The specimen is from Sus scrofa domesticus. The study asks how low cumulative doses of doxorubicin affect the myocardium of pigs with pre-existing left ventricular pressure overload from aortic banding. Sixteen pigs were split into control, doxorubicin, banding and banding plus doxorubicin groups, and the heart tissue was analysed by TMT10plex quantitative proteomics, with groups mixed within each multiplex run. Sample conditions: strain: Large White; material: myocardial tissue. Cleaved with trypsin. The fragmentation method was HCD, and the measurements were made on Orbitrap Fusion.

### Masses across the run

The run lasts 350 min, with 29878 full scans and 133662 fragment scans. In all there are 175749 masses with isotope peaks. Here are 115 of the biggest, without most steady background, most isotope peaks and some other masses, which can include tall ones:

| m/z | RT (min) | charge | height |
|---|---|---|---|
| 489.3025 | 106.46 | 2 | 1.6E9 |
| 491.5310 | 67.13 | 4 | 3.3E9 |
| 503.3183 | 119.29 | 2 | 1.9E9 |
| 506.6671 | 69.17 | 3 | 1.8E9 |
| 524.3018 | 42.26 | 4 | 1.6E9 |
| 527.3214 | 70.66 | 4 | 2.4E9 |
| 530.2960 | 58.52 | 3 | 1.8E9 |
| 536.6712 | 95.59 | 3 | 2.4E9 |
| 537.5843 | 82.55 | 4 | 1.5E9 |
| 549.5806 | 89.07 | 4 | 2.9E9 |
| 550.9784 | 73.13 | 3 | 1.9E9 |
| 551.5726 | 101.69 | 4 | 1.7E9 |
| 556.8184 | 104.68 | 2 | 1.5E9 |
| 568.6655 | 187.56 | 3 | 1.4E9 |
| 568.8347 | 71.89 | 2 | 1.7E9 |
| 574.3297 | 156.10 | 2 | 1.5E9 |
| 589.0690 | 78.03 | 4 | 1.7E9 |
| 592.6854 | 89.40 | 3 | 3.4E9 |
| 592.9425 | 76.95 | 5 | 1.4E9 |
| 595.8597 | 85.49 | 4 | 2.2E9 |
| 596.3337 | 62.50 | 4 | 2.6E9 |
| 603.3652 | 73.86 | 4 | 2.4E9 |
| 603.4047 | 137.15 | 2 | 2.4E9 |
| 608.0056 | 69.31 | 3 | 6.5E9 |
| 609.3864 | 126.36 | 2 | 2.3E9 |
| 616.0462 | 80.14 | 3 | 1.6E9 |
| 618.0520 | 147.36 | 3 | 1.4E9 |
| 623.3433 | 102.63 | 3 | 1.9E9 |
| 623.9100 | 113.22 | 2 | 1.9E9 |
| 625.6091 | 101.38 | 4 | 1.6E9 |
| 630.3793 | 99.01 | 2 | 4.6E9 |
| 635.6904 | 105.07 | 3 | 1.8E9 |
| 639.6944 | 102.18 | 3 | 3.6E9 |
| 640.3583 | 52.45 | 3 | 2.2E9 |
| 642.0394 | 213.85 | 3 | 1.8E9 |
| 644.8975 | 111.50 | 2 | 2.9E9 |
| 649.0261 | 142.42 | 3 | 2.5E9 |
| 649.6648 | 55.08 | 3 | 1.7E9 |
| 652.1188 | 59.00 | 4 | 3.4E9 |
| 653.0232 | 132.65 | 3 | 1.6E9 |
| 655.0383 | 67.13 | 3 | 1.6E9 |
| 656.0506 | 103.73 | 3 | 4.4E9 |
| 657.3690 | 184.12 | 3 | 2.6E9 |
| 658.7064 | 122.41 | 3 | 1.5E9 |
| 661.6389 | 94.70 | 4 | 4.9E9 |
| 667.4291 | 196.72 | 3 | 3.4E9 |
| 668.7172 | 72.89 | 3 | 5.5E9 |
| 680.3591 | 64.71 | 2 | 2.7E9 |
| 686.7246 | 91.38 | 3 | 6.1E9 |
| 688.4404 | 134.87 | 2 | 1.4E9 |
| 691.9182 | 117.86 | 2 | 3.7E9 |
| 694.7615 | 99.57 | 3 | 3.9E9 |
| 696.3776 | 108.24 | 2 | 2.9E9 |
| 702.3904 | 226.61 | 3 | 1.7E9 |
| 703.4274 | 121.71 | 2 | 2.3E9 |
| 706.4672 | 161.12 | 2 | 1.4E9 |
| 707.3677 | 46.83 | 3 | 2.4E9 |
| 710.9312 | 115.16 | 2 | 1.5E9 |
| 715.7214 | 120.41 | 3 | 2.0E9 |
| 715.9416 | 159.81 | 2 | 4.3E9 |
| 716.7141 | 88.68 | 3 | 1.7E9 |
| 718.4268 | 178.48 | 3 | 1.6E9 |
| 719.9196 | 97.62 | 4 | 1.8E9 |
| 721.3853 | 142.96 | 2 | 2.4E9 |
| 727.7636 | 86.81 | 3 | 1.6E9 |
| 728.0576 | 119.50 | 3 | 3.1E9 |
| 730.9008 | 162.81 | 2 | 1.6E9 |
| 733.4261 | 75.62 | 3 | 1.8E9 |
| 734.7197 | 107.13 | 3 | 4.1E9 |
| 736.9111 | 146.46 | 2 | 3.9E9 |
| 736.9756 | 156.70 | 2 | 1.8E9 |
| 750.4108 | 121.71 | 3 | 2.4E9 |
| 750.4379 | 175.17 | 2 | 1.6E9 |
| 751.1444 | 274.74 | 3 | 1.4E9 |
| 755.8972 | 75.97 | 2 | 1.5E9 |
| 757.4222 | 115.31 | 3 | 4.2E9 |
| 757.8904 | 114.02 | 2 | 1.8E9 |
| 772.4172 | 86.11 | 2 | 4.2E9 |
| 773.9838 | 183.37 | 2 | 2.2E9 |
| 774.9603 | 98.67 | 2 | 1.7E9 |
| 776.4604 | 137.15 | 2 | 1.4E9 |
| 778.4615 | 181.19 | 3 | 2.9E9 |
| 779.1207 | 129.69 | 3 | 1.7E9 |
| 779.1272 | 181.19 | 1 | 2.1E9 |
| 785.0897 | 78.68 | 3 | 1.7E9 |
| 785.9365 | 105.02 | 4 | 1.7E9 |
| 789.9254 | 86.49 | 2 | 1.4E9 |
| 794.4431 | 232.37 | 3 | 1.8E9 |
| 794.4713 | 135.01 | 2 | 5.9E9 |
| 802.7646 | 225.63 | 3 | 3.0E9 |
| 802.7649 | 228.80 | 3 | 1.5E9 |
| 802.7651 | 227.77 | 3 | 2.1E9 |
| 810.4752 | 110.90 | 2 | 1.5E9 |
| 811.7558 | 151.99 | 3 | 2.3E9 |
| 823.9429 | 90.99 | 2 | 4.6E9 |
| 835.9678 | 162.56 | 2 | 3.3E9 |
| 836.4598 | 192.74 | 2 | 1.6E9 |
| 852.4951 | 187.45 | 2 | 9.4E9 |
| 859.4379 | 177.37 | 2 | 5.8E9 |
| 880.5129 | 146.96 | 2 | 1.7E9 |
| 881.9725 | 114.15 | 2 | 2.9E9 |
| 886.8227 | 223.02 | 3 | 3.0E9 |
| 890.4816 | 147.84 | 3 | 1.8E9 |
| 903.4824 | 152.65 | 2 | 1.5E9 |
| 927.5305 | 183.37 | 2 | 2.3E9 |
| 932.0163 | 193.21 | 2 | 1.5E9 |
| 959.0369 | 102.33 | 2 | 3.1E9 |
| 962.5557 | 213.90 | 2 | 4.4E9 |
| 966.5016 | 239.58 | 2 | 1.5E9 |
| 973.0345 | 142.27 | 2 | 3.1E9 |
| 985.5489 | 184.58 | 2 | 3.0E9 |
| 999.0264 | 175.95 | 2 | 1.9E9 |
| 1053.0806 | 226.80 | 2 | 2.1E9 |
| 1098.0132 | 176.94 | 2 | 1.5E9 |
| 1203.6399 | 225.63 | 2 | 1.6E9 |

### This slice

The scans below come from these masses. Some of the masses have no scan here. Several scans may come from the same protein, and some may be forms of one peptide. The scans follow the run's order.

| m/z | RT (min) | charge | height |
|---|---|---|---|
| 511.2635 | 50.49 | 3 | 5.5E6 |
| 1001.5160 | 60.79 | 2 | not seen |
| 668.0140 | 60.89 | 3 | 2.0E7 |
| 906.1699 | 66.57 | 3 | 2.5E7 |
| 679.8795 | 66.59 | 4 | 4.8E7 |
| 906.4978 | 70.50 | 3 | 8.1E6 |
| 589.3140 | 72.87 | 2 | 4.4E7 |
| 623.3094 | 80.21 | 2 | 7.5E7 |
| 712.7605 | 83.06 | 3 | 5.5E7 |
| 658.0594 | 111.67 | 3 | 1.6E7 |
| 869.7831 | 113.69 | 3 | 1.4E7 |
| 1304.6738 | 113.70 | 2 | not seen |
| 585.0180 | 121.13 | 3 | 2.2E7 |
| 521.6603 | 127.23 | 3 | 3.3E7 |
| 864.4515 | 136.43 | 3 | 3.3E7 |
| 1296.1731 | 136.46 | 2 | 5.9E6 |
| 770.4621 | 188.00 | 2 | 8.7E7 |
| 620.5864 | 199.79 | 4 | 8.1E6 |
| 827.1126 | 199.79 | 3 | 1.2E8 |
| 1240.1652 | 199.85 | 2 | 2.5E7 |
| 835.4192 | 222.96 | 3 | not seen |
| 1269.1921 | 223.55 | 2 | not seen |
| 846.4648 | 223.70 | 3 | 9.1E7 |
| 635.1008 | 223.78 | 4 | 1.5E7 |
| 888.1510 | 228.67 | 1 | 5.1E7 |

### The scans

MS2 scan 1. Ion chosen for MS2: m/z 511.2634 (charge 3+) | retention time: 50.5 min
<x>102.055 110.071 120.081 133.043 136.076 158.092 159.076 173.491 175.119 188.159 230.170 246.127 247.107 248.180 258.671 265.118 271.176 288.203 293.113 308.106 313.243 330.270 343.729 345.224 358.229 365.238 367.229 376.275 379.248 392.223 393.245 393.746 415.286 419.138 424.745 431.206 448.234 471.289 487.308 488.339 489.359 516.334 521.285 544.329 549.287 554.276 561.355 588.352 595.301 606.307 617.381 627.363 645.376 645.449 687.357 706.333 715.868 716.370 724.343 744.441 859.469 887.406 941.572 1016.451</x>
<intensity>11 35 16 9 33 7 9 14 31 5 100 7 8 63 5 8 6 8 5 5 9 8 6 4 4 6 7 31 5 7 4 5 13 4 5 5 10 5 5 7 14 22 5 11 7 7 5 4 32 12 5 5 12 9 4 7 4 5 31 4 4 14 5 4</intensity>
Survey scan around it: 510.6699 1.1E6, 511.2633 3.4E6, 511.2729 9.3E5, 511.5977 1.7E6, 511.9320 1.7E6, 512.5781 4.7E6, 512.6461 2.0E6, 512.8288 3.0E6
Ion assignments: y1 +R (175.119), y2 +I (288.203), y3 +C[+57.0215] (448.234), y4 +F (595.301), y5 +E (724.343), y6 +Y (887.406), y7 +E (1016.451), y8 2+ +K[+229.1629] (687.357), y9 2+ +G (715.868), b2 +TG (159.076), b3 +K[+229.1629] (516.334), b3 2+ (258.671), b4 +E (645.376), y1-NH3 (158.092), y2-NH3 (271.176), y3-NH3 (431.206), y5-H2O (706.333), b4-H2O (627.363), a3 (488.339), a4 (617.381), int. GK[+229.1629]E (544.329), Imm-E (102.055), Imm-F (120.081), Imm-C(cam) (133.043), Imm-Y (136.076), whole tag (230.170), y9 2+ iso1 (716.370)
Peptide call: TGK[+229.1629]EYEFC[+57.0215]IR
Estimated probability: 0.99

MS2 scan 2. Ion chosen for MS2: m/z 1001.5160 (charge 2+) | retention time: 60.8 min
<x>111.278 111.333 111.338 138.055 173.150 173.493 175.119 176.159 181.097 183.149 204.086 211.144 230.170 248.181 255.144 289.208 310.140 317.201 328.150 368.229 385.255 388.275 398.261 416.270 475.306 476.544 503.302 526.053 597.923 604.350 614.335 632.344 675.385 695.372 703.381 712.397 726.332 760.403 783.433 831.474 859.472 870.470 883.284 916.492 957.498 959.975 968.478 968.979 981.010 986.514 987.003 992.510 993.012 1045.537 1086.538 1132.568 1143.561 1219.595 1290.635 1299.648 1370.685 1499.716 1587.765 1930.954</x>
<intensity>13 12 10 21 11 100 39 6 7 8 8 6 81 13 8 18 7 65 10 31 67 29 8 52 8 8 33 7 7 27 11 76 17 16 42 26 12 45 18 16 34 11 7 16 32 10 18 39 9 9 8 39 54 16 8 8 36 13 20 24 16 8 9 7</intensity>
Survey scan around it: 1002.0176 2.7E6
Ion assignments: y1 +R (175.119), y3 +PI (385.255), y6 +PTE (712.397), y7 +A (783.433), y8 +S (870.470), y9 +S (957.498), y10 +E (1086.538), y11 +G (1143.561), y13 +GV (1299.648), y14 +A (1370.685), b1 +[+229.1629]-S (317.201), b2 +V (416.270), b3 +S (503.302), b4 +E (632.344), b5 +A (703.381), b6 +G (760.403), b7 +V (859.472), b8 +G (916.492), b9 +E (1045.537), b10 +S (1132.568), b11 +S (1219.595), b12 +A (1290.635), y3-NH3 (368.229), y6-NH3 (695.372), b2-H2O (398.261), b4-H2O (614.335), a1 (289.208), a2 (388.275), a3 (475.306), a4 (604.350), a5 (675.385), a7 (831.474), prec-H2O 2+ (992.510), int. PI-CO (183.149), int. PI (211.144), int. PTE-H2O (310.140), int. PTE (328.150), whole tag (230.170), prec-H2O 2+ iso1 (993.012)
Peptide call: [+229.1629]-SVSEAGVGESSAPTEPIR
Estimated probability: 0.99

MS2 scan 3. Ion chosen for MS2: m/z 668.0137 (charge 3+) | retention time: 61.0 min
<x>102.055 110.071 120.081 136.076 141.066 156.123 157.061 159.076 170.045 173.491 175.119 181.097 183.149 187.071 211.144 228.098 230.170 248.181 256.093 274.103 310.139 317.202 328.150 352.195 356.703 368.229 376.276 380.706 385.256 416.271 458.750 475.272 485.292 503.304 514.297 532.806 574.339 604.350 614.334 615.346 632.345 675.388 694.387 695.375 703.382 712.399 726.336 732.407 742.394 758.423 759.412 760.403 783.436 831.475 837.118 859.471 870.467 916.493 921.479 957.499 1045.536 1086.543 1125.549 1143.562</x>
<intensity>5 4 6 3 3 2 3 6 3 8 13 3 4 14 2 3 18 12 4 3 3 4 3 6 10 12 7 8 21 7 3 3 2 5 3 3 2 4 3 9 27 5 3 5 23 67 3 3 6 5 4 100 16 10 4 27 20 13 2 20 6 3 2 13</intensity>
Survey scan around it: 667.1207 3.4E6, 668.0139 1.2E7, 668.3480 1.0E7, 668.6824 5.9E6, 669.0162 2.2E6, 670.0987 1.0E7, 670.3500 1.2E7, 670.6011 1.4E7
The same neutral mass as scan 2, in a different charge state and at about the same time. Shared peaks include that scan's y1, y3, y6, y7, y8, y9, y10 and y11.
Ion assignments: y1 +R (175.119), y3 +PI (385.256), y4 +E (514.297), y5 +T (615.346), y6 +P (712.399), y6 2+ (356.703), y7 +A (783.436), y8 +S (870.467), y9 +S (957.499), y10 +E (1086.543), y11 +G (1143.562), b1 +[+229.1629]-S (317.202), b2 +V (416.271), b3 +S (503.304), b4 +E (632.345), b5 +A (703.382), b6 +G (760.403), b7 +V (859.471), b8 +G (916.493), b9 +E (1045.536), y3-NH3 (368.229), y6-H2O (694.387), y6-NH3 (695.375), y11-H2O (1125.549), b3-H2O (485.292), b4-H2O (614.334), b6-H2O (742.394), a4 (604.350), a5 (675.388), a6 (732.407), a7 (831.475), int. SA-H2O (141.066), int. SA (159.076), int. PI-CO (183.149), int. GE (187.071), int. PI (211.144), int. GES-H2O (256.093), int. GES (274.103), int. PTE-H2O (310.139), int. PTE (328.150), Imm-E (102.055), whole tag (230.170)
Peptide call: [+229.1629]-SVSEAGVGESSAPTEPIR
Estimated probability: 0.99

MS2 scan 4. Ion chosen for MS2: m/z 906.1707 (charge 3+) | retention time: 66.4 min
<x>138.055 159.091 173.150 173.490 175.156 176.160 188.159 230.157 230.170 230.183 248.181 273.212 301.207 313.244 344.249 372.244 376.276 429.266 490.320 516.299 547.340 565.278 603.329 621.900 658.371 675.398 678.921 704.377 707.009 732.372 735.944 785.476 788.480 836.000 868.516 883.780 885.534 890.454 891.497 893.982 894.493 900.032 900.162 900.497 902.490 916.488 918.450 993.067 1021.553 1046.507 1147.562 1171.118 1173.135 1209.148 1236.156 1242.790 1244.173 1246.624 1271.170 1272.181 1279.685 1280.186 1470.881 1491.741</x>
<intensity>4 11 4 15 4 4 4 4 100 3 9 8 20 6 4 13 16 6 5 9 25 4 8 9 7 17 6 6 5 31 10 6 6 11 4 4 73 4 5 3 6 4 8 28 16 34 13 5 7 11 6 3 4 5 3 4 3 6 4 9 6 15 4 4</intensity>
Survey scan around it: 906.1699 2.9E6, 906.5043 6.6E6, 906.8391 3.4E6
Ion assignments: y1 +K[+229.1629] (376.276), y2 +N (490.320), y3 +G (547.340), y4 +Q (675.398), y5 +I (788.480), y6 +P (885.534), y7 +K[+229.1629] (1242.790), y7 2+ (621.900), y8 2+ +N (678.921), y9 +N (1470.881), y9 2+ (735.944), y10 2+ +V (785.476), y11 2+ +T (836.000), y12 2+ +Q (900.032), y13 2+ +W (993.067), y17 2+ (1173.135), b1 +[+229.1629]-A (301.207), b2 +A (372.244), b3 +G (429.266), b4 +S (516.299), b5 +S (603.329), b6 +E (732.372), b7 +W (918.450), b8 +Q (1046.507), b9 +T (1147.562), b10 +V (1246.624), b13 2+ +NNK[+229.1629] (916.488), b15 2+ +PI (1021.553), b18 2+ +QGN (1171.118), y4-NH3 (658.371), y6-NH3 (868.516), a1 (273.212), a2 (344.249), a6 (704.377), a7 (890.454), prec-H2O 3+ (900.162), prec-NH3 3+ (900.497), Imm-W (159.091), whole tag (230.170)
Peptide call: [+229.1629]-AAGSSEWQTVNNK[+229.1629]PIQGNK[+229.1629]
Estimated probability: 0.99

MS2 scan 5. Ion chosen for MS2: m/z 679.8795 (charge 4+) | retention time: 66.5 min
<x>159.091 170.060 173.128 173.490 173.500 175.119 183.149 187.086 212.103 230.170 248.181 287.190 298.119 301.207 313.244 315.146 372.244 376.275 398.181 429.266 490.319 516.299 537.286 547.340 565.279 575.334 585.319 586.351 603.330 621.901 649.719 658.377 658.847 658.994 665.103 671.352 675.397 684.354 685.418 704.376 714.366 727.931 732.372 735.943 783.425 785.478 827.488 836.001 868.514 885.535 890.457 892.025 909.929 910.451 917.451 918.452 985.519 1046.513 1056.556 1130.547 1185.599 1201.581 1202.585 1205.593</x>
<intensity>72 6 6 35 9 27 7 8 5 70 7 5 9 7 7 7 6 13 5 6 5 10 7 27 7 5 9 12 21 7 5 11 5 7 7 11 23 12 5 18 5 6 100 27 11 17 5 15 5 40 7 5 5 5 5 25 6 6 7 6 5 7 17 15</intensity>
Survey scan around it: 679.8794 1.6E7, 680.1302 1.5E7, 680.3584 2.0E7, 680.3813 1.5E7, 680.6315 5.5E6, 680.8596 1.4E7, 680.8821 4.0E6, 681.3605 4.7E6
Same neutral mass as scan 4, in a different charge state and at about the same time. Shared peaks include that scan's y2, y3, y4, y6, y7 2+, y9 2+, y10 2+ and y11 2+.
Ion assignments: y1 +K[+229.1629] (376.275), y2 +N (490.319), y3 +G (547.340), y4 +Q (675.397), y6 +PI (885.535), y7 2+ +K[+229.1629] (621.901), y9 2+ +NN (735.943), y10 2+ +V (785.478), y11 2+ +T (836.001), b1 +[+229.1629]-A (301.207), b2 +A (372.244), b3 +G (429.266), b4 +S (516.299), b5 +S (603.330), b6 +E (732.372), b7 +W (918.452), b8 +Q (1046.513), y4-NH3 (658.377), y6-NH3 (868.514), y11-NH3 2+ (827.488), b5-H2O (585.319), b6-H2O (714.366), a5 (575.334), a6 (704.376), a7 (890.457), int. WQ (315.146), int. NNK[+229.1629] (586.351), int. VNNK[+229.1629] (685.418), Imm-W (159.091), whole tag (230.170)
Peptide call: [+229.1629]-AAGSSEWQTVNNK[+229.1629]PIQGNK[+229.1629]
Estimated probability: 0.99
Likely interfering peptide: [+229.1629]-GYSFVTTAER/2 at m/z 680.36, with y1 (175.119), b3 (537.286), b4 (684.354), b5 (783.425), b7 (985.519), b8 (1056.556), b9 (1185.599)

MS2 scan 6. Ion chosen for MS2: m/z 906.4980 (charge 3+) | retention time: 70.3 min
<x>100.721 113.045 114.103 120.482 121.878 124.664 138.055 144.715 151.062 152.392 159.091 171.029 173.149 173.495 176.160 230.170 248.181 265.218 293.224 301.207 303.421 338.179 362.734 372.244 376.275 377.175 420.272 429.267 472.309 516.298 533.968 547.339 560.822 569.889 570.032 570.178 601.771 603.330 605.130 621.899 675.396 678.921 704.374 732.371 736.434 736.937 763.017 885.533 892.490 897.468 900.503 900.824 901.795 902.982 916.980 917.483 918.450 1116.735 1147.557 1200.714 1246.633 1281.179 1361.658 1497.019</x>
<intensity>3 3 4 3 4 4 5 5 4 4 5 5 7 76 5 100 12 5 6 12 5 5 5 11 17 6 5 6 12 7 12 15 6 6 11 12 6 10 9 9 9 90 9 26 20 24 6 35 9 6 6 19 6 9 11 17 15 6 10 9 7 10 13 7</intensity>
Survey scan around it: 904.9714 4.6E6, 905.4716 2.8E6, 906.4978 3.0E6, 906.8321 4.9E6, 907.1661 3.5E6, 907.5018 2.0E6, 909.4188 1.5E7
Compared with scan 4, this peptide measures about 0.98 Da heavier. The peaks in common include scan 4's b9, b10, y1, y3, y4, y6, y7 2+ and y8 2+. Shifted by that mass, divided by the ion's charge: that scan's b13 2+ to 916.980, y9 2+ to 736.434.
Ion assignments: y1 +K[+229.1629] (376.275), y3 +GN (547.339), y4 +Q (675.396), y6 +PI (885.533), y7 2+ +K[+229.1629] (621.899), y8 2+ +N (678.921), y9 2+ +N[+0.9840] (736.434), b1 +[+229.1629]-A (301.207), b2 +A (372.244), b3 +G (429.267), b4 +S (516.298), b5 +S (603.330), b6 +E (732.371), b7 +W (918.450), b9 +QT (1147.557), b10 +V (1246.633), b11 +N[+0.9840] (1361.658), b13 2+ +NK[+229.1629] (916.980), y2-H2O (472.309), a6 (704.374), prec-H2O 3+ (900.503), prec-NH3 3+ (900.824), Imm-W (159.091), whole tag (230.170), y9 2+ iso1 (736.937), b13 2+ iso1 (917.483)
Peptide call: [+229.1629]-AAGSSEWQTVN[+0.9840]NK[+229.1629]PIQGNK[+229.1629]
Estimated probability: 0.95
Also possible: [+229.1629]-AAGSSEWQTVNN[+0.9840]K[+229.1629]PIQGNK[+229.1629] (0.05)
The doubt is over which residue is modified.

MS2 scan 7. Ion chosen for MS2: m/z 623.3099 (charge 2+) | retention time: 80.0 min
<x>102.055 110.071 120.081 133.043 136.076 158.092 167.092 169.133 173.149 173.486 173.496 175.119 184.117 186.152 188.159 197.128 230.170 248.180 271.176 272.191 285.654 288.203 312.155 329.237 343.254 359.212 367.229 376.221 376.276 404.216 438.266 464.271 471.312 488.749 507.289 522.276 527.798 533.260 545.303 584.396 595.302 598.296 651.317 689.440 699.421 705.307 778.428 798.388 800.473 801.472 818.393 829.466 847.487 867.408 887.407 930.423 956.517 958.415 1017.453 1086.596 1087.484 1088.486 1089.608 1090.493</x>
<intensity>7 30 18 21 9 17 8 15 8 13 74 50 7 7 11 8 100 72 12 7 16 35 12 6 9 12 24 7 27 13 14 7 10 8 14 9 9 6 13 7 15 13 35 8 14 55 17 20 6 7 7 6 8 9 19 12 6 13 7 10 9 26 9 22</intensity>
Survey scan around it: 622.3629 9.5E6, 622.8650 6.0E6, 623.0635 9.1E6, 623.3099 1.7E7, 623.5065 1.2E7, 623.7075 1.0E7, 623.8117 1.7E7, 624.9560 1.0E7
Relative to scan 1, the neutral mass is about 286.16 Da lighter. Shared peaks include scan 1's y1, y2, y4 and y6. Moved by the same mass: that scan's b4 to 359.212 (b1 here).
Ion assignments: y1 +R (175.119), y2 +I (288.203), y4 +FC[+57.0215] (595.302), y6 +YE (887.407), b1 +[+229.1629]-E (359.212), b2 +Y (522.276), b3 +E (651.317), b4 +F (798.388), b5 +C[+57.0215] (958.415), y1-NH3 (158.092), y2-NH3 (271.176), a5 (930.423), Imm-E (102.055), Imm-F (120.081), Imm-C(cam) (133.043), Imm-Y (136.076), whole tag (230.170)
Peptide call: [+229.1629]-EYEFC[+57.0215]IR
Estimated probability: 0.99
Likely interfering peptide: [+229.1629]-LQIDEQLR/2 at m/z 622.36, with b2 (471.312), y4 (545.303), b3 (584.396), b4 (699.421), b6 (956.517)

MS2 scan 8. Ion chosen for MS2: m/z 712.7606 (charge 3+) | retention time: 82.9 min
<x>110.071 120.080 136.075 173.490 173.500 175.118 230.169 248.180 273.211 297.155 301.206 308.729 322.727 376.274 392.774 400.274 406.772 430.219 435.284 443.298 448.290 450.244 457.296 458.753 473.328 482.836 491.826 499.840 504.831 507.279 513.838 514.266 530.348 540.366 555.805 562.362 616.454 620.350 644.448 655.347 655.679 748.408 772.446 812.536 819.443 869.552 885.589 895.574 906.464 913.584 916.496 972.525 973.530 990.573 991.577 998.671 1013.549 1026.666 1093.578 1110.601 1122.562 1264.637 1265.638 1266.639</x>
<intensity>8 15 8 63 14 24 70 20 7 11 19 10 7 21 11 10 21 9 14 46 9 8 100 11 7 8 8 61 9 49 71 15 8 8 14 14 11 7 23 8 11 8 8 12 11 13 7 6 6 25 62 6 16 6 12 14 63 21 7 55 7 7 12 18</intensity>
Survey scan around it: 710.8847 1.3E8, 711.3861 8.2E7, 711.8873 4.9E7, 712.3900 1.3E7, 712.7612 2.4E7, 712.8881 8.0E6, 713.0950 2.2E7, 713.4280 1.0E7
Ion assignments: y1 +R (175.118), y5 (620.350), y6 +Q (748.408), y7 +A (819.443), y8 +P (916.496), y8 2+ (458.753), y9 +P (1013.549), y9 2+ (507.279), y10 +P (1110.601), y10 2+ (555.805), b2 +[+229.1629]-GK[+229.1629] (644.448), b2 2+ (322.727), b4 +PA (812.536), b4 2+ (406.772), b5 +T (913.584), b5 2+ (457.296), b6 +L (1026.666), b6 2+ (513.838), b7 2+ +P (562.362), y10-NH3 (1093.578), b5-H2O (895.574), b5-H2O 2+ (448.290), b6-H2O 2+ (504.831), a2 (616.454), a5 (885.589), a6 (998.671), int. PAQ (297.155), Imm-F (120.080), whole tag (230.169)
Peptide call: [+229.1629]-GK[+229.1629]PATLPPPAQVQAFR
Estimated probability: 0.99

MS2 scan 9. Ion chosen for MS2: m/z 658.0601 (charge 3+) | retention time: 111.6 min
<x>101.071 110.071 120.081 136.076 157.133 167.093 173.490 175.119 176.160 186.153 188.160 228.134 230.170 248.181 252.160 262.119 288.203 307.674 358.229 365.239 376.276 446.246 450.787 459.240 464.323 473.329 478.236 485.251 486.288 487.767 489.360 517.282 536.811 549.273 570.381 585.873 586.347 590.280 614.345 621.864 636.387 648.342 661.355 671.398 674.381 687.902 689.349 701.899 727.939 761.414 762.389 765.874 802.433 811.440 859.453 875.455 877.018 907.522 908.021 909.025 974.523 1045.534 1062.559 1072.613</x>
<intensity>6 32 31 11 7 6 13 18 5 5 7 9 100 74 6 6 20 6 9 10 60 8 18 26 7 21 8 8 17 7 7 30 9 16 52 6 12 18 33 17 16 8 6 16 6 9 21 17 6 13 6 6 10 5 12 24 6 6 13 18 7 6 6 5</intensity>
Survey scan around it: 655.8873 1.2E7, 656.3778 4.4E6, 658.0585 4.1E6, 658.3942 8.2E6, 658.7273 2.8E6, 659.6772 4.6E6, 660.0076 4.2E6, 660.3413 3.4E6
Ion assignments: y1 +K[+229.1629] (376.276), y2 +P (473.329), y3 +P (570.381), y4 2+ +K[+229.1629] (464.323), y6 2+ +GW (585.873), b2 +[+229.1629]-ND (459.240), b3 +M (590.280), b4 +V (689.349), b5 +I (802.433), b6 +G (859.453), b7 +W (1045.534), b8 2+ +K[+229.1629] (701.899), a4 (661.355), whole tag (230.170)
Peptide call: [+229.1629]-NDMVIGWK[+229.1629]PPK[+229.1629]
Estimated probability: 0.99

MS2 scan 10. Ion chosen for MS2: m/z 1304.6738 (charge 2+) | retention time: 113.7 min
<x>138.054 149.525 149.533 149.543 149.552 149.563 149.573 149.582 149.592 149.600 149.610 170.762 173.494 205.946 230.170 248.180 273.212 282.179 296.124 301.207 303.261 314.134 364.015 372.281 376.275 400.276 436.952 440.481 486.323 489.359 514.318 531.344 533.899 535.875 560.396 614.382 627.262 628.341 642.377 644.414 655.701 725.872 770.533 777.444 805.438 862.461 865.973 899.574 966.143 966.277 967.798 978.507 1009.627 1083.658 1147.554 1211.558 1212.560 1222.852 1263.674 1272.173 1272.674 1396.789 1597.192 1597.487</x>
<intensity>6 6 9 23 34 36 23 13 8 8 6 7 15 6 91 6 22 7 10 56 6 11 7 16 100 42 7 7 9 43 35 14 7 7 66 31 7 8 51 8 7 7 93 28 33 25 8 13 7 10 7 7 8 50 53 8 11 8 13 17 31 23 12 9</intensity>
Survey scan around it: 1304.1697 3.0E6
Ion assignments: y1 +K[+229.1629] (376.275), y2 +L (489.359), y3 +A (560.396), y5 +PI (770.533), y6 +E (899.574), y8 +PS (1083.658), y11 +PSE (1396.789), b1 +[+229.1629]-A (301.207), b2 +V (400.276), b3 +N (514.318), b4 +Q (642.377), b5 +Y (805.438), b6 +G (862.461), b9 +M[+15.9949]SD (1211.558), b9-CH4SO (1147.554), a1 (273.212), a2 (372.281), a3 (486.323), a4 (614.382), a5 (777.444), prec-CH4SO 2+ (1272.173), int. PIA (282.179), int. PSE-H2O (296.124), int. PSE (314.134), int. PSEPSE (627.262), whole tag (230.170), b9 iso1 (1212.560), prec-CH4SO 2+ iso1 (1272.674)
Peptide call: [+229.1629]-AVNQYGM[+15.9949]SDPSEPSEPIALK[+229.1629] picked at isotope +1
Estimated probability: 0.99

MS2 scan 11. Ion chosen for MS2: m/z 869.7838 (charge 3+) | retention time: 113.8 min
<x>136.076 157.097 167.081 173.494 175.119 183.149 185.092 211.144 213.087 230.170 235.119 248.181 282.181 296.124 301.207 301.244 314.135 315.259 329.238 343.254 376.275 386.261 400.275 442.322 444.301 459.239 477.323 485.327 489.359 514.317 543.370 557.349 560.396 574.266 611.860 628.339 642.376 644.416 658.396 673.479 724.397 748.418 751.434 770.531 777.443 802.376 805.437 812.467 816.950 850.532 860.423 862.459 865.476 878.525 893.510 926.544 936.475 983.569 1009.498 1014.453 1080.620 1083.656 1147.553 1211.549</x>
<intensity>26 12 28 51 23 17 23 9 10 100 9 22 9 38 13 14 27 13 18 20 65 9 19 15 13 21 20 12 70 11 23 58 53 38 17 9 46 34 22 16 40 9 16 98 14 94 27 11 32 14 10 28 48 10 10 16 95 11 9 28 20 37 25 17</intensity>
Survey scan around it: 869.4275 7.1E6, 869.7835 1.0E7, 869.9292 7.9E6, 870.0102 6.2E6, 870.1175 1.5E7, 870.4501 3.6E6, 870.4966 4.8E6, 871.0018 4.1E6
Ion assignments: y1 +K[+229.1629] (376.275), y2 +L (489.359), y3 +A (560.396), y4 +I (673.479), y5 +P (770.531), y8 +PSE (1083.656), b1 +[+229.1629]-A (301.207), b2 +V (400.275), b3 +N (514.317), b4 +Q (642.376), b5 +Y (805.437), b6 +G (862.459), b7 +M[+15.9949] (1009.498), b9 +SD (1211.549), y3-NH3 (543.370), b9-CH4SO (1147.553), a5 (777.443), int. PIA (282.181), int. PSE-H2O (296.124), int. PSE (314.135), Imm-Y (136.076), whole tag (230.170)
Peptide call: [+229.1629]-AVNQYGM[+15.9949]SDPSEPSEPIALK[+229.1629]
Estimated probability: 0.99
Likely interfering peptide: [+229.1629]-VLDTPGPPQDLK[+229.1629]/2 at m/z 869.51, with b2 (442.322), b3 (557.349), b4 (658.396), b6 (812.467), y6 (926.544), y7 (983.569), y8 (1080.620)

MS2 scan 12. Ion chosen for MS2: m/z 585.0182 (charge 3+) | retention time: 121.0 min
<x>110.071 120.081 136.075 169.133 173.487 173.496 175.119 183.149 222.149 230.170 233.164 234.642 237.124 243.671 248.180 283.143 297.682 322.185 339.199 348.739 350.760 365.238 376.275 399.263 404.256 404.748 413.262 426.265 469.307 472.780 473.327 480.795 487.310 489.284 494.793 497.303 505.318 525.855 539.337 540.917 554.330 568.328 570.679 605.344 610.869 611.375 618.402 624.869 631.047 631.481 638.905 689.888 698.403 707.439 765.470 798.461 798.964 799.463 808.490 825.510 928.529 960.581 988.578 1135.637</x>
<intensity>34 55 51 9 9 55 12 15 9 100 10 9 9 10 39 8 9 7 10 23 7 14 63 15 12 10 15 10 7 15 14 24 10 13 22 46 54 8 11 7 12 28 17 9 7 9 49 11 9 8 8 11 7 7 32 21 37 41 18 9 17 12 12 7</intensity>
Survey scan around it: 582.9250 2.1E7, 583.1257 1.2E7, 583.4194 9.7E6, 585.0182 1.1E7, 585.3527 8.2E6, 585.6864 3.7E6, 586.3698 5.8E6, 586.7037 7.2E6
Ion assignments: y1 +K[+229.1629] (376.275), y2 +E (505.318), y3 +L (618.402), y4 +F (765.470), y5 +Y (928.529), b2 2+ +[+229.1629]-GR (222.149), b4 +AP (611.375), b6 +LT (825.510), b6 2+ (413.262), b7 +Y (988.578), b7 2+ (494.793), b8 +F (1135.637), b8 2+ (568.328), b9 2+ +L (624.869), y2-H2O (487.310), b2-NH3 (426.265), b3-NH3 (497.303), b4-NH3 2+ (297.682), b5-NH3 (707.439), b6-NH3 (808.490), b6-H2O 2+ (404.256), b6-NH3 2+ (404.748), a7 (960.581), Imm-F (120.081), Imm-Y (136.075), whole tag (230.170)
Peptide call: [+229.1629]-GRAPLTYFLEK[+229.1629]
Estimated probability: 0.99

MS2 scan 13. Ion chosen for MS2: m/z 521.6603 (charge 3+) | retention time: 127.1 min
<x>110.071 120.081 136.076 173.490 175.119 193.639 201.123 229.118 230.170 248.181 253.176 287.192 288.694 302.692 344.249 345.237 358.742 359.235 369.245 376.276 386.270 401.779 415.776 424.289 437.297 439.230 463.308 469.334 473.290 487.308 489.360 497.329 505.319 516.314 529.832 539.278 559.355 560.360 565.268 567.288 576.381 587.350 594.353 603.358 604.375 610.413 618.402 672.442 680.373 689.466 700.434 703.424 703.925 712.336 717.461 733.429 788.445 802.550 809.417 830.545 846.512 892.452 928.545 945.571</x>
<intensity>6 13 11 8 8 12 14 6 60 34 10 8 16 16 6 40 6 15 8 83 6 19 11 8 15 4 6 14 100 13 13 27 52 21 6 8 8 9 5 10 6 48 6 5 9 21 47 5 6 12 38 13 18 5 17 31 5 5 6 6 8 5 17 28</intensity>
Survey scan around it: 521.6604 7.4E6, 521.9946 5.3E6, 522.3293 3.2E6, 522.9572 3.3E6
Ion assignments: y1 +K[+229.1629] (376.276), y2 +E (505.319), y3 +L (618.402), y4 +D (733.429), y5 +L (846.512), b1 +[+229.1629]-R (386.270), b1 2+ (193.639), b3 +FA (604.375), b3 2+ (302.692), b4 +L (717.461), b4 2+ (359.235), b5 +L (830.545), b5 2+ (415.776), b6 +D (945.571), b6 2+ (473.290), b7 2+ +L (529.832), b8 2+ +E (594.353), y2-H2O (487.308), b2-NH3 (516.314), b3-NH3 (587.350), b4-NH3 (700.434), b6-NH3 (928.545), a3 (576.381), a4 (689.466), a5 (802.550), int. LD-CO (201.123), int. LD (229.118), Imm-F (120.081), whole tag (230.170)
Peptide call: [+229.1629]-RFALLDLEK[+229.1629]
Estimated probability: 0.99

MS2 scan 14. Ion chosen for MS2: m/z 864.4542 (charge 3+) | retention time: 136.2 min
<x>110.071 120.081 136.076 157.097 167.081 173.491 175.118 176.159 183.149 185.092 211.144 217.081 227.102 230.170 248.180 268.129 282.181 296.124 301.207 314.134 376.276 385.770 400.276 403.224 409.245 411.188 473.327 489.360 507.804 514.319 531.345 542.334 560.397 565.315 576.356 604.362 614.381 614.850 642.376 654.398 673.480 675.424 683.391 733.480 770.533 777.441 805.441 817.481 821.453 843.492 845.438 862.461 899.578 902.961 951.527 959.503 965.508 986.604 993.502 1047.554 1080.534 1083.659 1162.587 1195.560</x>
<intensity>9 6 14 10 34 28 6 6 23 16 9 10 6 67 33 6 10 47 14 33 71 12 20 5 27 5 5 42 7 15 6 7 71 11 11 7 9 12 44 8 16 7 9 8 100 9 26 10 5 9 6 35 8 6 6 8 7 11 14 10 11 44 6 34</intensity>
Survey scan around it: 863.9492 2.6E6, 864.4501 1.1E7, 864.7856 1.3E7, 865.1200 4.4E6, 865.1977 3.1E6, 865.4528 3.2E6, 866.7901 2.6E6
Against scan 11, the neutral mass is about 15.99 Da lighter. Shared peaks include that scan's b5, b6, y1, y2, y3, y4, y5 and y8. Moved by the same mass: that scan's b7 to 993.502, b9 to 1195.560.
Ion assignments: y1 +K[+229.1629] (376.276), y2 +L (489.360), y3 +A (560.397), y4 +I (673.480), y5 +P (770.533), y5 2+ (385.770), y6 +E (899.578), y7 +S (986.604), y8 +P (1083.659), y8 2+ (542.334), b1 +[+229.1629]-A (301.207), b2 +V (400.276), b3 +N (514.319), b4 +Q (642.376), b5 +Y (805.441), b6 +G (862.461), b7 +M (993.502), b8 +S (1080.534), b9 +D (1195.560), b6-NH3 (845.438), a4 (614.381), a5 (777.441), a7 (965.508), int. PS-CO (157.097), int. PS-H2O (167.081), int. PI-CO (183.149), int. PS (185.092), int. PI (211.144), int. SE (217.081), int. EP (227.102), int. PIA (282.181), int. PSE-H2O (296.124), int. PSE (314.134), int. PSEP (411.188), Imm-Y (136.076), whole tag (230.170)
Peptide call: [+229.1629]-AVNQYGMSDPSEPSEPIALK[+229.1629]
Estimated probability: 0.99

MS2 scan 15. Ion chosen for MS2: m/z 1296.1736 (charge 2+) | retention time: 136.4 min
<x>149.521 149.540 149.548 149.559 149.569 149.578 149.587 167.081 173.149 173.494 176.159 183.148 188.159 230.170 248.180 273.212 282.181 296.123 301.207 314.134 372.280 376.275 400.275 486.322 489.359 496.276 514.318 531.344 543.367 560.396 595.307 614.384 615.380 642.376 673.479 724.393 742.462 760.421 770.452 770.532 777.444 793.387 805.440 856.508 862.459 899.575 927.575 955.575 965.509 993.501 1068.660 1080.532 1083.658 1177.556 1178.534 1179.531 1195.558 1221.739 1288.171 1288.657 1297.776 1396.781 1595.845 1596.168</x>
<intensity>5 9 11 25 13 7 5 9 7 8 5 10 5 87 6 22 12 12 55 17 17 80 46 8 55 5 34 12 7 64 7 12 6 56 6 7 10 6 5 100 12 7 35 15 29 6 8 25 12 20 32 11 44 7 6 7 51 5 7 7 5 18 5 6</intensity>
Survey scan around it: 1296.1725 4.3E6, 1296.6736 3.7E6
Same neutral mass as scan 14, in a different charge state and at about the same time. Shared peaks include that scan's b9, y1, y2, y3, y4, y5, y6 and y8.
Ion assignments: y1 +K[+229.1629] (376.275), y2 +L (489.359), y3 +A (560.396), y4 +I (673.479), y5 +P (770.532), y6 +E (899.575), y8 +PS (1083.658), y11 +PSE (1396.781), b1 +[+229.1629]-A (301.207), b2 +V (400.275), b3 +N (514.318), b4 +Q (642.376), b5 +Y (805.440), b6 +G (862.459), b7 +M (993.501), b8 +S (1080.532), b9 +D (1195.558), y3-NH3 (543.367), b9-H2O (1177.556), b9-NH3 (1178.534), a1 (273.212), a2 (372.280), a3 (486.322), a4 (614.384), a5 (777.444), a7 (965.509), int. PIA (282.181), int. PSE-H2O (296.123), int. PSE (314.134), int. PSEPIA (595.307), whole tag (230.170), b9-NH3 iso1 (1179.531)
Peptide call: [+229.1629]-AVNQYGMSDPSEPSEPIALK[+229.1629]
Estimated probability: 0.99

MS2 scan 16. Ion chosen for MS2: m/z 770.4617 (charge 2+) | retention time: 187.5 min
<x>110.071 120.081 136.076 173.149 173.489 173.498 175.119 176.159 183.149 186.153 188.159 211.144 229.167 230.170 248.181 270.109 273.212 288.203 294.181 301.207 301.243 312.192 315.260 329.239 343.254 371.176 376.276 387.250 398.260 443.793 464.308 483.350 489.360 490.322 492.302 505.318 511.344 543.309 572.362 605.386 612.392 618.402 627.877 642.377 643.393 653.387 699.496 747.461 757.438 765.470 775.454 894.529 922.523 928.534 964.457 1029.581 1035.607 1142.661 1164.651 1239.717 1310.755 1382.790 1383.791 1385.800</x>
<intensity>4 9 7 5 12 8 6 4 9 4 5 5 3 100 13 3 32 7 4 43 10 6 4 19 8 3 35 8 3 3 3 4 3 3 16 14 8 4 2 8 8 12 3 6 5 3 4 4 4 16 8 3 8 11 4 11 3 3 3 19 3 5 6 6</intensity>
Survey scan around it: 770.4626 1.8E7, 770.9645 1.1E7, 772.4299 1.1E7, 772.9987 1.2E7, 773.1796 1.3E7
Relative to scan 12, the neutral mass is about 213.12 Da lighter. Shared peaks include scan 12's y1, y2, y3, y4 and y5. Moved by the same mass: that scan's b4 to 398.260 (b2 here), b6 to 612.392 (b4 here), b7 to 775.454 (b5 here), b8 to 922.523 (b6 here).
Ion assignments: y1 +K[+229.1629] (376.276), y2 +E (505.318), y3 +L (618.402), y4 +F (765.470), y5 +Y (928.534), y6 +T (1029.581), y7 +L (1142.661), y8 +P (1239.717), b1 +[+229.1629]-A (301.207), b2 +P (398.260), b3 +L (511.344), b4 +T (612.392), b5 +Y (775.454), b6 +F (922.523), b7 +L (1035.607), b8 +E (1164.651), y4-H2O (747.461), b5-H2O (757.438), a1 (273.212), a3 (483.350), a6 (894.529), int. PL-CO (183.149), int. PL (211.144), int. PLT-H2O (294.181), int. PLT (312.192), Imm-F (120.081), Imm-Y (136.076), whole tag (230.170)
Peptide call: [+229.1629]-APLTYFLEK[+229.1629]
Estimated probability: 0.99

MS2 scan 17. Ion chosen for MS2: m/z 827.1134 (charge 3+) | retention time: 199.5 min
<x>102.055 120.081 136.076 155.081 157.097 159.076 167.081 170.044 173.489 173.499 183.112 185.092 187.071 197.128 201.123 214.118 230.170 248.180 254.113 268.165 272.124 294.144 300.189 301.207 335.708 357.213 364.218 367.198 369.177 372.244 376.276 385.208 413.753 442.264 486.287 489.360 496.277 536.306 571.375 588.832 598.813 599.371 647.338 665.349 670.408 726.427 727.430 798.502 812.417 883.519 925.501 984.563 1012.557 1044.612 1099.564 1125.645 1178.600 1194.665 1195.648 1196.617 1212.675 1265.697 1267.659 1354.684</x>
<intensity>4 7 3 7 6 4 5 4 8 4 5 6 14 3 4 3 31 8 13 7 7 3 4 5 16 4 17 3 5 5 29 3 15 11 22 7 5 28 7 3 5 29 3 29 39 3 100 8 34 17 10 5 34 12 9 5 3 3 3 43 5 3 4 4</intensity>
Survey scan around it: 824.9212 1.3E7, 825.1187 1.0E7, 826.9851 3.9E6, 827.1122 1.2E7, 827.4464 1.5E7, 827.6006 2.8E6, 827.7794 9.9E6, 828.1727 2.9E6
Ion assignments: y1 +K[+229.1629] (376.276), y2 +C[+57.0215] (536.306), y3 +E (665.349), y4 +F (812.417), y5 +L (925.501), y7 +SS (1099.564), y8 +P (1196.617), y8 2+ (598.813), y9 +A (1267.659), y10 +S (1354.684), b1 +[+229.1629]-A (301.207), b2 +A (372.244), b3 +N (486.287), b4 +L (599.371), b5 +A (670.408), b6 +G (727.430), b8 +VG (883.519), b9 +E (1012.557), b10 +L (1125.645), b11 +S (1212.675), y3-H2O (647.338), y8-H2O (1178.600), b11-H2O (1194.665), b11-NH3 (1195.648), b12-H2O (1265.697), a4 (571.375), a9 (984.563), int. GV (157.097), int. SA (159.076), int. PS-H2O (167.081), int. LS-H2O (183.112), int. PS (185.092), int. GE (187.071), int. LS (201.123), int. GVG (214.118), int. PSS-H2O (254.113), int. PSS (272.124), int. PSSL (385.208), Imm-E (102.055), Imm-F (120.081), whole tag (230.170)
Peptide call: [+229.1629]-AANLAGVGELSAPSSLFEC[+57.0215]K[+229.1629]
Estimated probability: 0.99

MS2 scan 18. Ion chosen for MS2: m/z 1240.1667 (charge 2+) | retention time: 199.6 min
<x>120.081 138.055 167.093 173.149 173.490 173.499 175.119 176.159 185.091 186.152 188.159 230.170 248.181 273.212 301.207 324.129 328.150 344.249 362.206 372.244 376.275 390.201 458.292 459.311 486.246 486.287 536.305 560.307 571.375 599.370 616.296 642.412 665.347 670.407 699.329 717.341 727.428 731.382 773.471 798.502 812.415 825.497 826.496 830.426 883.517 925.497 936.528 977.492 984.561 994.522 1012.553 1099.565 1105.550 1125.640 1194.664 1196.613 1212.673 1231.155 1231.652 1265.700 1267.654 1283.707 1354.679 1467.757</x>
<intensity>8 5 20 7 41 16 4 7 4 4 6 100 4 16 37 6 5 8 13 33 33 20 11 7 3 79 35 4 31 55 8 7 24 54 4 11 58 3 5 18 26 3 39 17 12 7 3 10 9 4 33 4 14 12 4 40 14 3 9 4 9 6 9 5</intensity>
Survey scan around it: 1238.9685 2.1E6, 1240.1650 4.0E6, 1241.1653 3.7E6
Same neutral mass as scan 17, at another charge and at about the same time. Shared peaks include scan 17's y2, y3, y4, y5, y7, y8, y9 and y10.
Ion assignments: y1 +K[+229.1629] (376.275), y2 +C[+57.0215] (536.305), y3 +E (665.347), y4 +F (812.415), y5 +L (925.497), y7 +SS (1099.565), y8 +P (1196.613), y9 +A (1267.654), y10 +S (1354.679), y11 +L (1467.757), b1 +[+229.1629]-A (301.207), b2 +A (372.244), b3 +N (486.287), b4 +L (599.370), b5 +A (670.407), b6 +G (727.428), b7 +V (826.496), b8 +G (883.517), b9 +E (1012.553), b10 +L (1125.640), b11 +S (1212.673), b12 +A (1283.707), y6-H2O (994.522), b11-H2O (1194.664), b12-H2O (1265.700), a1 (273.212), a2 (344.249), a3 (458.292), a4 (571.375), a5 (642.412), a7 (798.502), a9 (984.561), prec-H2O 2+ (1231.155), prec-NH3 2+ (1231.652), int. PS (185.091), int. LFE (390.201), Imm-F (120.081), whole tag (230.170)
Peptide call: [+229.1629]-AANLAGVGELSAPSSLFEC[+57.0215]K[+229.1629]
Estimated probability: 0.99

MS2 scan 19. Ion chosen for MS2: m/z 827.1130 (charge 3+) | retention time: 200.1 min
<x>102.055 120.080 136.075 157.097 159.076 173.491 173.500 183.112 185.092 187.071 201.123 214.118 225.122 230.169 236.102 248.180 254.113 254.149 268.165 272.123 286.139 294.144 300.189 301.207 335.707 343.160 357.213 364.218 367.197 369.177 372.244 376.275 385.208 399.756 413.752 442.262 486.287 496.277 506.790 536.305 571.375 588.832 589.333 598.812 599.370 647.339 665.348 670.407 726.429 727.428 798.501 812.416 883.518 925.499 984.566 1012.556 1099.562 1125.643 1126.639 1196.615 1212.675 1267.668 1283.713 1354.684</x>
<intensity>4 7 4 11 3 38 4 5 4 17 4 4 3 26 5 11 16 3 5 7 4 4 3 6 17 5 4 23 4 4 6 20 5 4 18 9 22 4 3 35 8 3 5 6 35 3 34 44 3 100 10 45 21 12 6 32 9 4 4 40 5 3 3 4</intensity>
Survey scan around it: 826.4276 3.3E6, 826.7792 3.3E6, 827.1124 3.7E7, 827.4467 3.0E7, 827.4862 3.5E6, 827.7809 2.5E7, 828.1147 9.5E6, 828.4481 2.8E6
The same precursor as scan 17. The peaks in common include scan 17's y2, y3, y4, y5, y7, y8, y8 2+ and y10.
Ion assignments: y1 +K[+229.1629] (376.275), y2 +C[+57.0215] (536.305), y3 +E (665.348), y4 +F (812.416), y5 +L (925.499), y7 +SS (1099.562), y8 +P (1196.615), y8 2+ (598.812), y10 +SA (1354.684), b1 +[+229.1629]-A (301.207), b2 +A (372.244), b3 +N (486.287), b4 +L (599.370), b5 +A (670.407), b6 +G (727.428), b8 +VG (883.518), b9 +E (1012.556), b10 +L (1125.643), b11 +S (1212.675), b12 +A (1283.713), y3-H2O (647.339), a4 (571.375), a9 (984.566), int. GV (157.097), int. SA (159.076), int. LS-H2O (183.112), int. PS (185.092), int. GE (187.071), int. LS (201.123), int. GVG (214.118), int. PSS-H2O (254.113), int. PSS (272.123), int. VGE (286.139), int. GVGE (343.160), int. PSSL (385.208), Imm-E (102.055), Imm-F (120.080), whole tag (230.169), b10 iso1 (1126.639)
Peptide call: [+229.1629]-AANLAGVGELSAPSSLFEC[+57.0215]K[+229.1629]
Estimated probability: 0.99

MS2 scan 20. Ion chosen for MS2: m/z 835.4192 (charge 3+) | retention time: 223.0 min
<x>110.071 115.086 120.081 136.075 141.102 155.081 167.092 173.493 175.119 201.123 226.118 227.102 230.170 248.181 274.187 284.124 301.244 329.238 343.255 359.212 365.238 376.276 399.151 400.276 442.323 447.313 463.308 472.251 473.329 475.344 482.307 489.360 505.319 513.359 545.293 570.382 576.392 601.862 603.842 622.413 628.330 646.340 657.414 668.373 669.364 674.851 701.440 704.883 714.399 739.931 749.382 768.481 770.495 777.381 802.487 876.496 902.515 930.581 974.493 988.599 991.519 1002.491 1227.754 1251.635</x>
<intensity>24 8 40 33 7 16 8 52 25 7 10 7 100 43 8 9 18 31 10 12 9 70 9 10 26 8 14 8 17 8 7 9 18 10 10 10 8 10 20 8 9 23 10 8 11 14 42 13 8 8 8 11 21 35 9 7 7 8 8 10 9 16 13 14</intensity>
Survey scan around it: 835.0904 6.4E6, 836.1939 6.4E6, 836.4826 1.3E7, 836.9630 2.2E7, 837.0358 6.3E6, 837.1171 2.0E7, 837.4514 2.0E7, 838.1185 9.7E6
Ion assignments: y1 +R (175.119), y2 +V (274.187), y7 (876.496), y8 +D (991.519), y10 +PY (1251.635), y11 2+ +P (674.851), b1 +[+229.1629]-E (359.212), b2 +W (545.293), b3 +T (646.340), b4 +M (777.381), b6 +PQ (1002.491), y8-NH3 (974.493), b3-H2O (628.330), a4 (749.382), Imm-F (120.081), Imm-Y (136.075), whole tag (230.170)
Peptide call: [+229.1629]-EWTMPQPGPPYDVQVFEVR
Estimated probability: 0.99

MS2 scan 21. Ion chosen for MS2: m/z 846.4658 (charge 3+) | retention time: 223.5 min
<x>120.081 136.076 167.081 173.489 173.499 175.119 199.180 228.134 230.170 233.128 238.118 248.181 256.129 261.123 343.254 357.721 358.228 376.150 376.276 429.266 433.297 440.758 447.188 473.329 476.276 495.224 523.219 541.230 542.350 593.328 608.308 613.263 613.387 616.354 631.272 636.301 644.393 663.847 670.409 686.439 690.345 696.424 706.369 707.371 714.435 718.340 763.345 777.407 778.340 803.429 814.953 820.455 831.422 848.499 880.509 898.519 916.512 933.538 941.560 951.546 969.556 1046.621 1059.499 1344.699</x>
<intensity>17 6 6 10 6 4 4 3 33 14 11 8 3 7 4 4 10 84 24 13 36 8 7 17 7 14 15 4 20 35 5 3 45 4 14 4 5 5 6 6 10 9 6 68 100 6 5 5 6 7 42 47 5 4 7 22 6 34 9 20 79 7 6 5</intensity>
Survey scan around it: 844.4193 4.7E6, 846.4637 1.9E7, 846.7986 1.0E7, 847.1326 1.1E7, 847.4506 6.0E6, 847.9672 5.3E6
Ion assignments: y1 +K[+229.1629] (376.276), y2 +G (433.297), y3 +C[+57.0215] (593.328), y4 +N (707.371), y5 +L (820.455), y6 +L (933.538), y7 +I (1046.621), b1 +[+229.1629]-Q (358.228), b2 +A (429.266), b3 +L (542.350), b4 +A (613.387), b5 +T (714.435), b7 +PS (898.519), b8 +A (969.556), b11 +PYD (1344.699), y4-NH3 (690.345), y5-NH3 (803.429), y6-NH3 (916.512), b5-H2O (696.424), b7-H2O (880.509), b8-H2O (951.546), a5 (686.439), a8 (941.560), int. LN (228.134), int. PY-CO (233.128), int. PSA-H2O (238.118), int. PSA (256.129), int. PY (261.123), int. PYD (376.150), int. APYD (447.188), int. PYDF (523.219), int. PSAPYD (631.272), int. PYDFI (636.301), Imm-F (120.081), Imm-Y (136.076), whole tag (230.170)
Peptide call: [+229.1629]-QALATPSAPYDFILLNC[+57.0215]GK[+229.1629]
Estimated probability: 0.99

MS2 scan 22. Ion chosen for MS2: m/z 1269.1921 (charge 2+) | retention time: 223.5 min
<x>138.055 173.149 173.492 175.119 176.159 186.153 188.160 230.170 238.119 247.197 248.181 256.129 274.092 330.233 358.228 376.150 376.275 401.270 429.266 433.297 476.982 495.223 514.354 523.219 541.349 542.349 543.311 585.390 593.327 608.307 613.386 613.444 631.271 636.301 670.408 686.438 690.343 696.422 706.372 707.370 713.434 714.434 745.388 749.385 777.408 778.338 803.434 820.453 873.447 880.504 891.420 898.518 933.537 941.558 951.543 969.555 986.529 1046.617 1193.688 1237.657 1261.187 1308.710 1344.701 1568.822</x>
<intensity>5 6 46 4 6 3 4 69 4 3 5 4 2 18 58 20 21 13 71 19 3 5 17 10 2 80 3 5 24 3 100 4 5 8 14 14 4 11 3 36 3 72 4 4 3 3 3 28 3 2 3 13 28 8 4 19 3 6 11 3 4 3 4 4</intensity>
Same neutral mass as scan 21, at another charge and at about the same time. The peaks in common include scan 21's b11, y1, y2, y3, y4, y5, y6 and y7.
Ion assignments: y1 +K[+229.1629] (376.275), y2 +G (433.297), y3 +C[+57.0215] (593.327), y4 +N (707.370), y5 +L (820.453), y6 +L (933.537), y7 +I (1046.617), y8 +F (1193.688), y9 +D (1308.710), y11 +PY (1568.822), b1 +[+229.1629]-Q (358.228), b2 +A (429.266), b3 +L (542.349), b4 +A (613.386), b5 +T (714.434), b7 +PS (898.518), b8 +A (969.555), b11 +PYD (1344.701), y4-NH3 (690.343), y5-NH3 (803.434), b5-H2O (696.422), b7-H2O (880.504), b8-H2O (951.543), a1 (330.233), a2 (401.270), a3 (514.354), a4 (585.390), a5 (686.438), a8 (941.558), int. PSA-H2O (238.119), int. PSA (256.129), int. PYD (376.150), int. PYDF (523.219), int. PSAPYD (631.271), int. PYDFI (636.301), int. PYDFIL (749.385), whole tag (230.170)
Peptide call: [+229.1629]-QALATPSAPYDFILLNC[+57.0215]GK[+229.1629]
Estimated probability: 0.99

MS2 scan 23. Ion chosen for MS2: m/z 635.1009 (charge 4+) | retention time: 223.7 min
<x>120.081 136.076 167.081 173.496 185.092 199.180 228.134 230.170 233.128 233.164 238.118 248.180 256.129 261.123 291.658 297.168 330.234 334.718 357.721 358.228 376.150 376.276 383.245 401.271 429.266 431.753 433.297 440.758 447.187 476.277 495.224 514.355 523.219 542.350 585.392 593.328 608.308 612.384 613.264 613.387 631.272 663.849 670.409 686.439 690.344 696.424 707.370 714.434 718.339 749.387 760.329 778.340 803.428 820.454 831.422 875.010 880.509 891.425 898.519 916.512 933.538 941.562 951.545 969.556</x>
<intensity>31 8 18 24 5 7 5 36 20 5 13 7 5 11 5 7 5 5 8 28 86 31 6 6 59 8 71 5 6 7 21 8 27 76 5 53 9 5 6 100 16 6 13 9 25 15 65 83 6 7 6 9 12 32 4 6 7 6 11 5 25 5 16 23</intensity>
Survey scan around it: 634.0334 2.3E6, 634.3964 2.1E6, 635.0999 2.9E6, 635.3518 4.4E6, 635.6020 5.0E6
Same neutral mass as scan 21, in a different charge state and at about the same time. The peaks in common include that scan's b7, b8, y1, y2, y3, y4, y5 and y6.
Ion assignments: y1 +K[+229.1629] (376.276), y2 +G (433.297), y3 +C[+57.0215] (593.328), y3 2+ (297.168), y4 +N (707.370), y5 +L (820.454), y6 +L (933.538), b1 +[+229.1629]-Q (358.228), b2 +A (429.266), b3 +L (542.350), b4 +A (613.387), b5 +T (714.434), b7 +PS (898.519), b8 +A (969.556), y4-NH3 (690.344), y5-NH3 (803.428), y6-NH3 (916.512), b5-H2O (696.424), b7-H2O (880.509), b8-H2O (951.545), a1 (330.234), a2 (401.271), a3 (514.355), a4 (585.392), a5 (686.439), a8 (941.562), int. PS-H2O (167.081), int. PS (185.092), int. LN (228.134), int. PY-CO (233.128), int. PSA-H2O (238.118), int. PSA (256.129), int. PY (261.123), int. PYD (376.150), int. APYD (447.187), int. PYDF (523.219), int. PSAPYD (631.272), int. PYDFIL (749.387), Imm-F (120.081), Imm-Y (136.076), whole tag (230.170)
Peptide call: [+229.1629]-QALATPSAPYDFILLNC[+57.0215]GK[+229.1629]
Estimated probability: 0.99

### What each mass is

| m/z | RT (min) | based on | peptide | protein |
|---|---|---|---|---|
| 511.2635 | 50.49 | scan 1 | TGK[+229.1629]EYEFC[+57.0215]IR | MYOM3 |
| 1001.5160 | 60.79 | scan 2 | [+229.1629]-SVSEAGVGESSAPTEPIR | MYOM3 |
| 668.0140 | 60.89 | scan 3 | [+229.1629]-SVSEAGVGESSAPTEPIR | MYOM3 |
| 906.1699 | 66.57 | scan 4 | [+229.1629]-AAGSSEWQTVNNK[+229.1629]PIQGNK[+229.1629] | MYOM3 |
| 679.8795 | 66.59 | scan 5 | [+229.1629]-AAGSSEWQTVNNK[+229.1629]PIQGNK[+229.1629] | MYOM3 |
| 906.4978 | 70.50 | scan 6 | [+229.1629]-AAGSSEWQTVN[+0.9840]NK[+229.1629]PIQGNK[+229.1629] (site uncertain) | MYOM3 |
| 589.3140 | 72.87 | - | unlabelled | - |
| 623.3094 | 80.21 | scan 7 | [+229.1629]-EYEFC[+57.0215]IR | MYOM3 |
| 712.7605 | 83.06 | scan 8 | [+229.1629]-GK[+229.1629]PATLPPPAQVQAFR | MYOM3 |
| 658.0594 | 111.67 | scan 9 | [+229.1629]-NDMVIGWK[+229.1629]PPK[+229.1629] | MYOM3 |
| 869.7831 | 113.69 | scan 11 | [+229.1629]-AVNQYGM[+15.9949]SDPSEPSEPIALK[+229.1629] | MYOM3 |
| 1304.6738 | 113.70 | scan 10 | [+229.1629]-AVNQYGM[+15.9949]SDPSEPSEPIALK[+229.1629] picked at isotope +1 | MYOM3 |
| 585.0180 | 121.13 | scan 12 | [+229.1629]-GRAPLTYFLEK[+229.1629] | MYOM3 |
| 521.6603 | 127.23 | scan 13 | [+229.1629]-RFALLDLEK[+229.1629] | MYOM3 |
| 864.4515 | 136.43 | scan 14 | [+229.1629]-AVNQYGMSDPSEPSEPIALK[+229.1629] | MYOM3 |
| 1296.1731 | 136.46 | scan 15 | [+229.1629]-AVNQYGMSDPSEPSEPIALK[+229.1629] | MYOM3 |
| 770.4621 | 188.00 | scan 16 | [+229.1629]-APLTYFLEK[+229.1629] | MYOM3 |
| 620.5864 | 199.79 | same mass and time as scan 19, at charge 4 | [+229.1629]-AANLAGVGELSAPSSLFEC[+57.0215]K[+229.1629] | MYOM3 |
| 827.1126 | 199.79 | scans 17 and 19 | [+229.1629]-AANLAGVGELSAPSSLFEC[+57.0215]K[+229.1629] | MYOM3 |
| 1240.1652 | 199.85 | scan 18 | [+229.1629]-AANLAGVGELSAPSSLFEC[+57.0215]K[+229.1629] | MYOM3 |
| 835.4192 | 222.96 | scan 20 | [+229.1629]-EWTMPQPGPPYDVQVFEVR | MYOM3 |
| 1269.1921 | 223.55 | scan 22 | [+229.1629]-QALATPSAPYDFILLNC[+57.0215]GK[+229.1629] | MYOM3 |
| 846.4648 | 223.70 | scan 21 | [+229.1629]-QALATPSAPYDFILLNC[+57.0215]GK[+229.1629] | MYOM3 |
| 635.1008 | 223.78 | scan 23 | [+229.1629]-QALATPSAPYDFILLNC[+57.0215]GK[+229.1629] | MYOM3 |
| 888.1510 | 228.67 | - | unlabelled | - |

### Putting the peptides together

- Scans 1, 2, 3, 4, 5, 6, 7, 8, 9, 10, 11, 12, 13, 14, 15, 16, 17, 18, 19, 20, 21, 22 and 23: 13 peptides of Myomesin-3 (MYOM3, A0A287BKL4). These scans cover residues 529-539, 560-568, 578-613, 641-659, 667-694, 697-726 and 778-816 of its 1438 residues.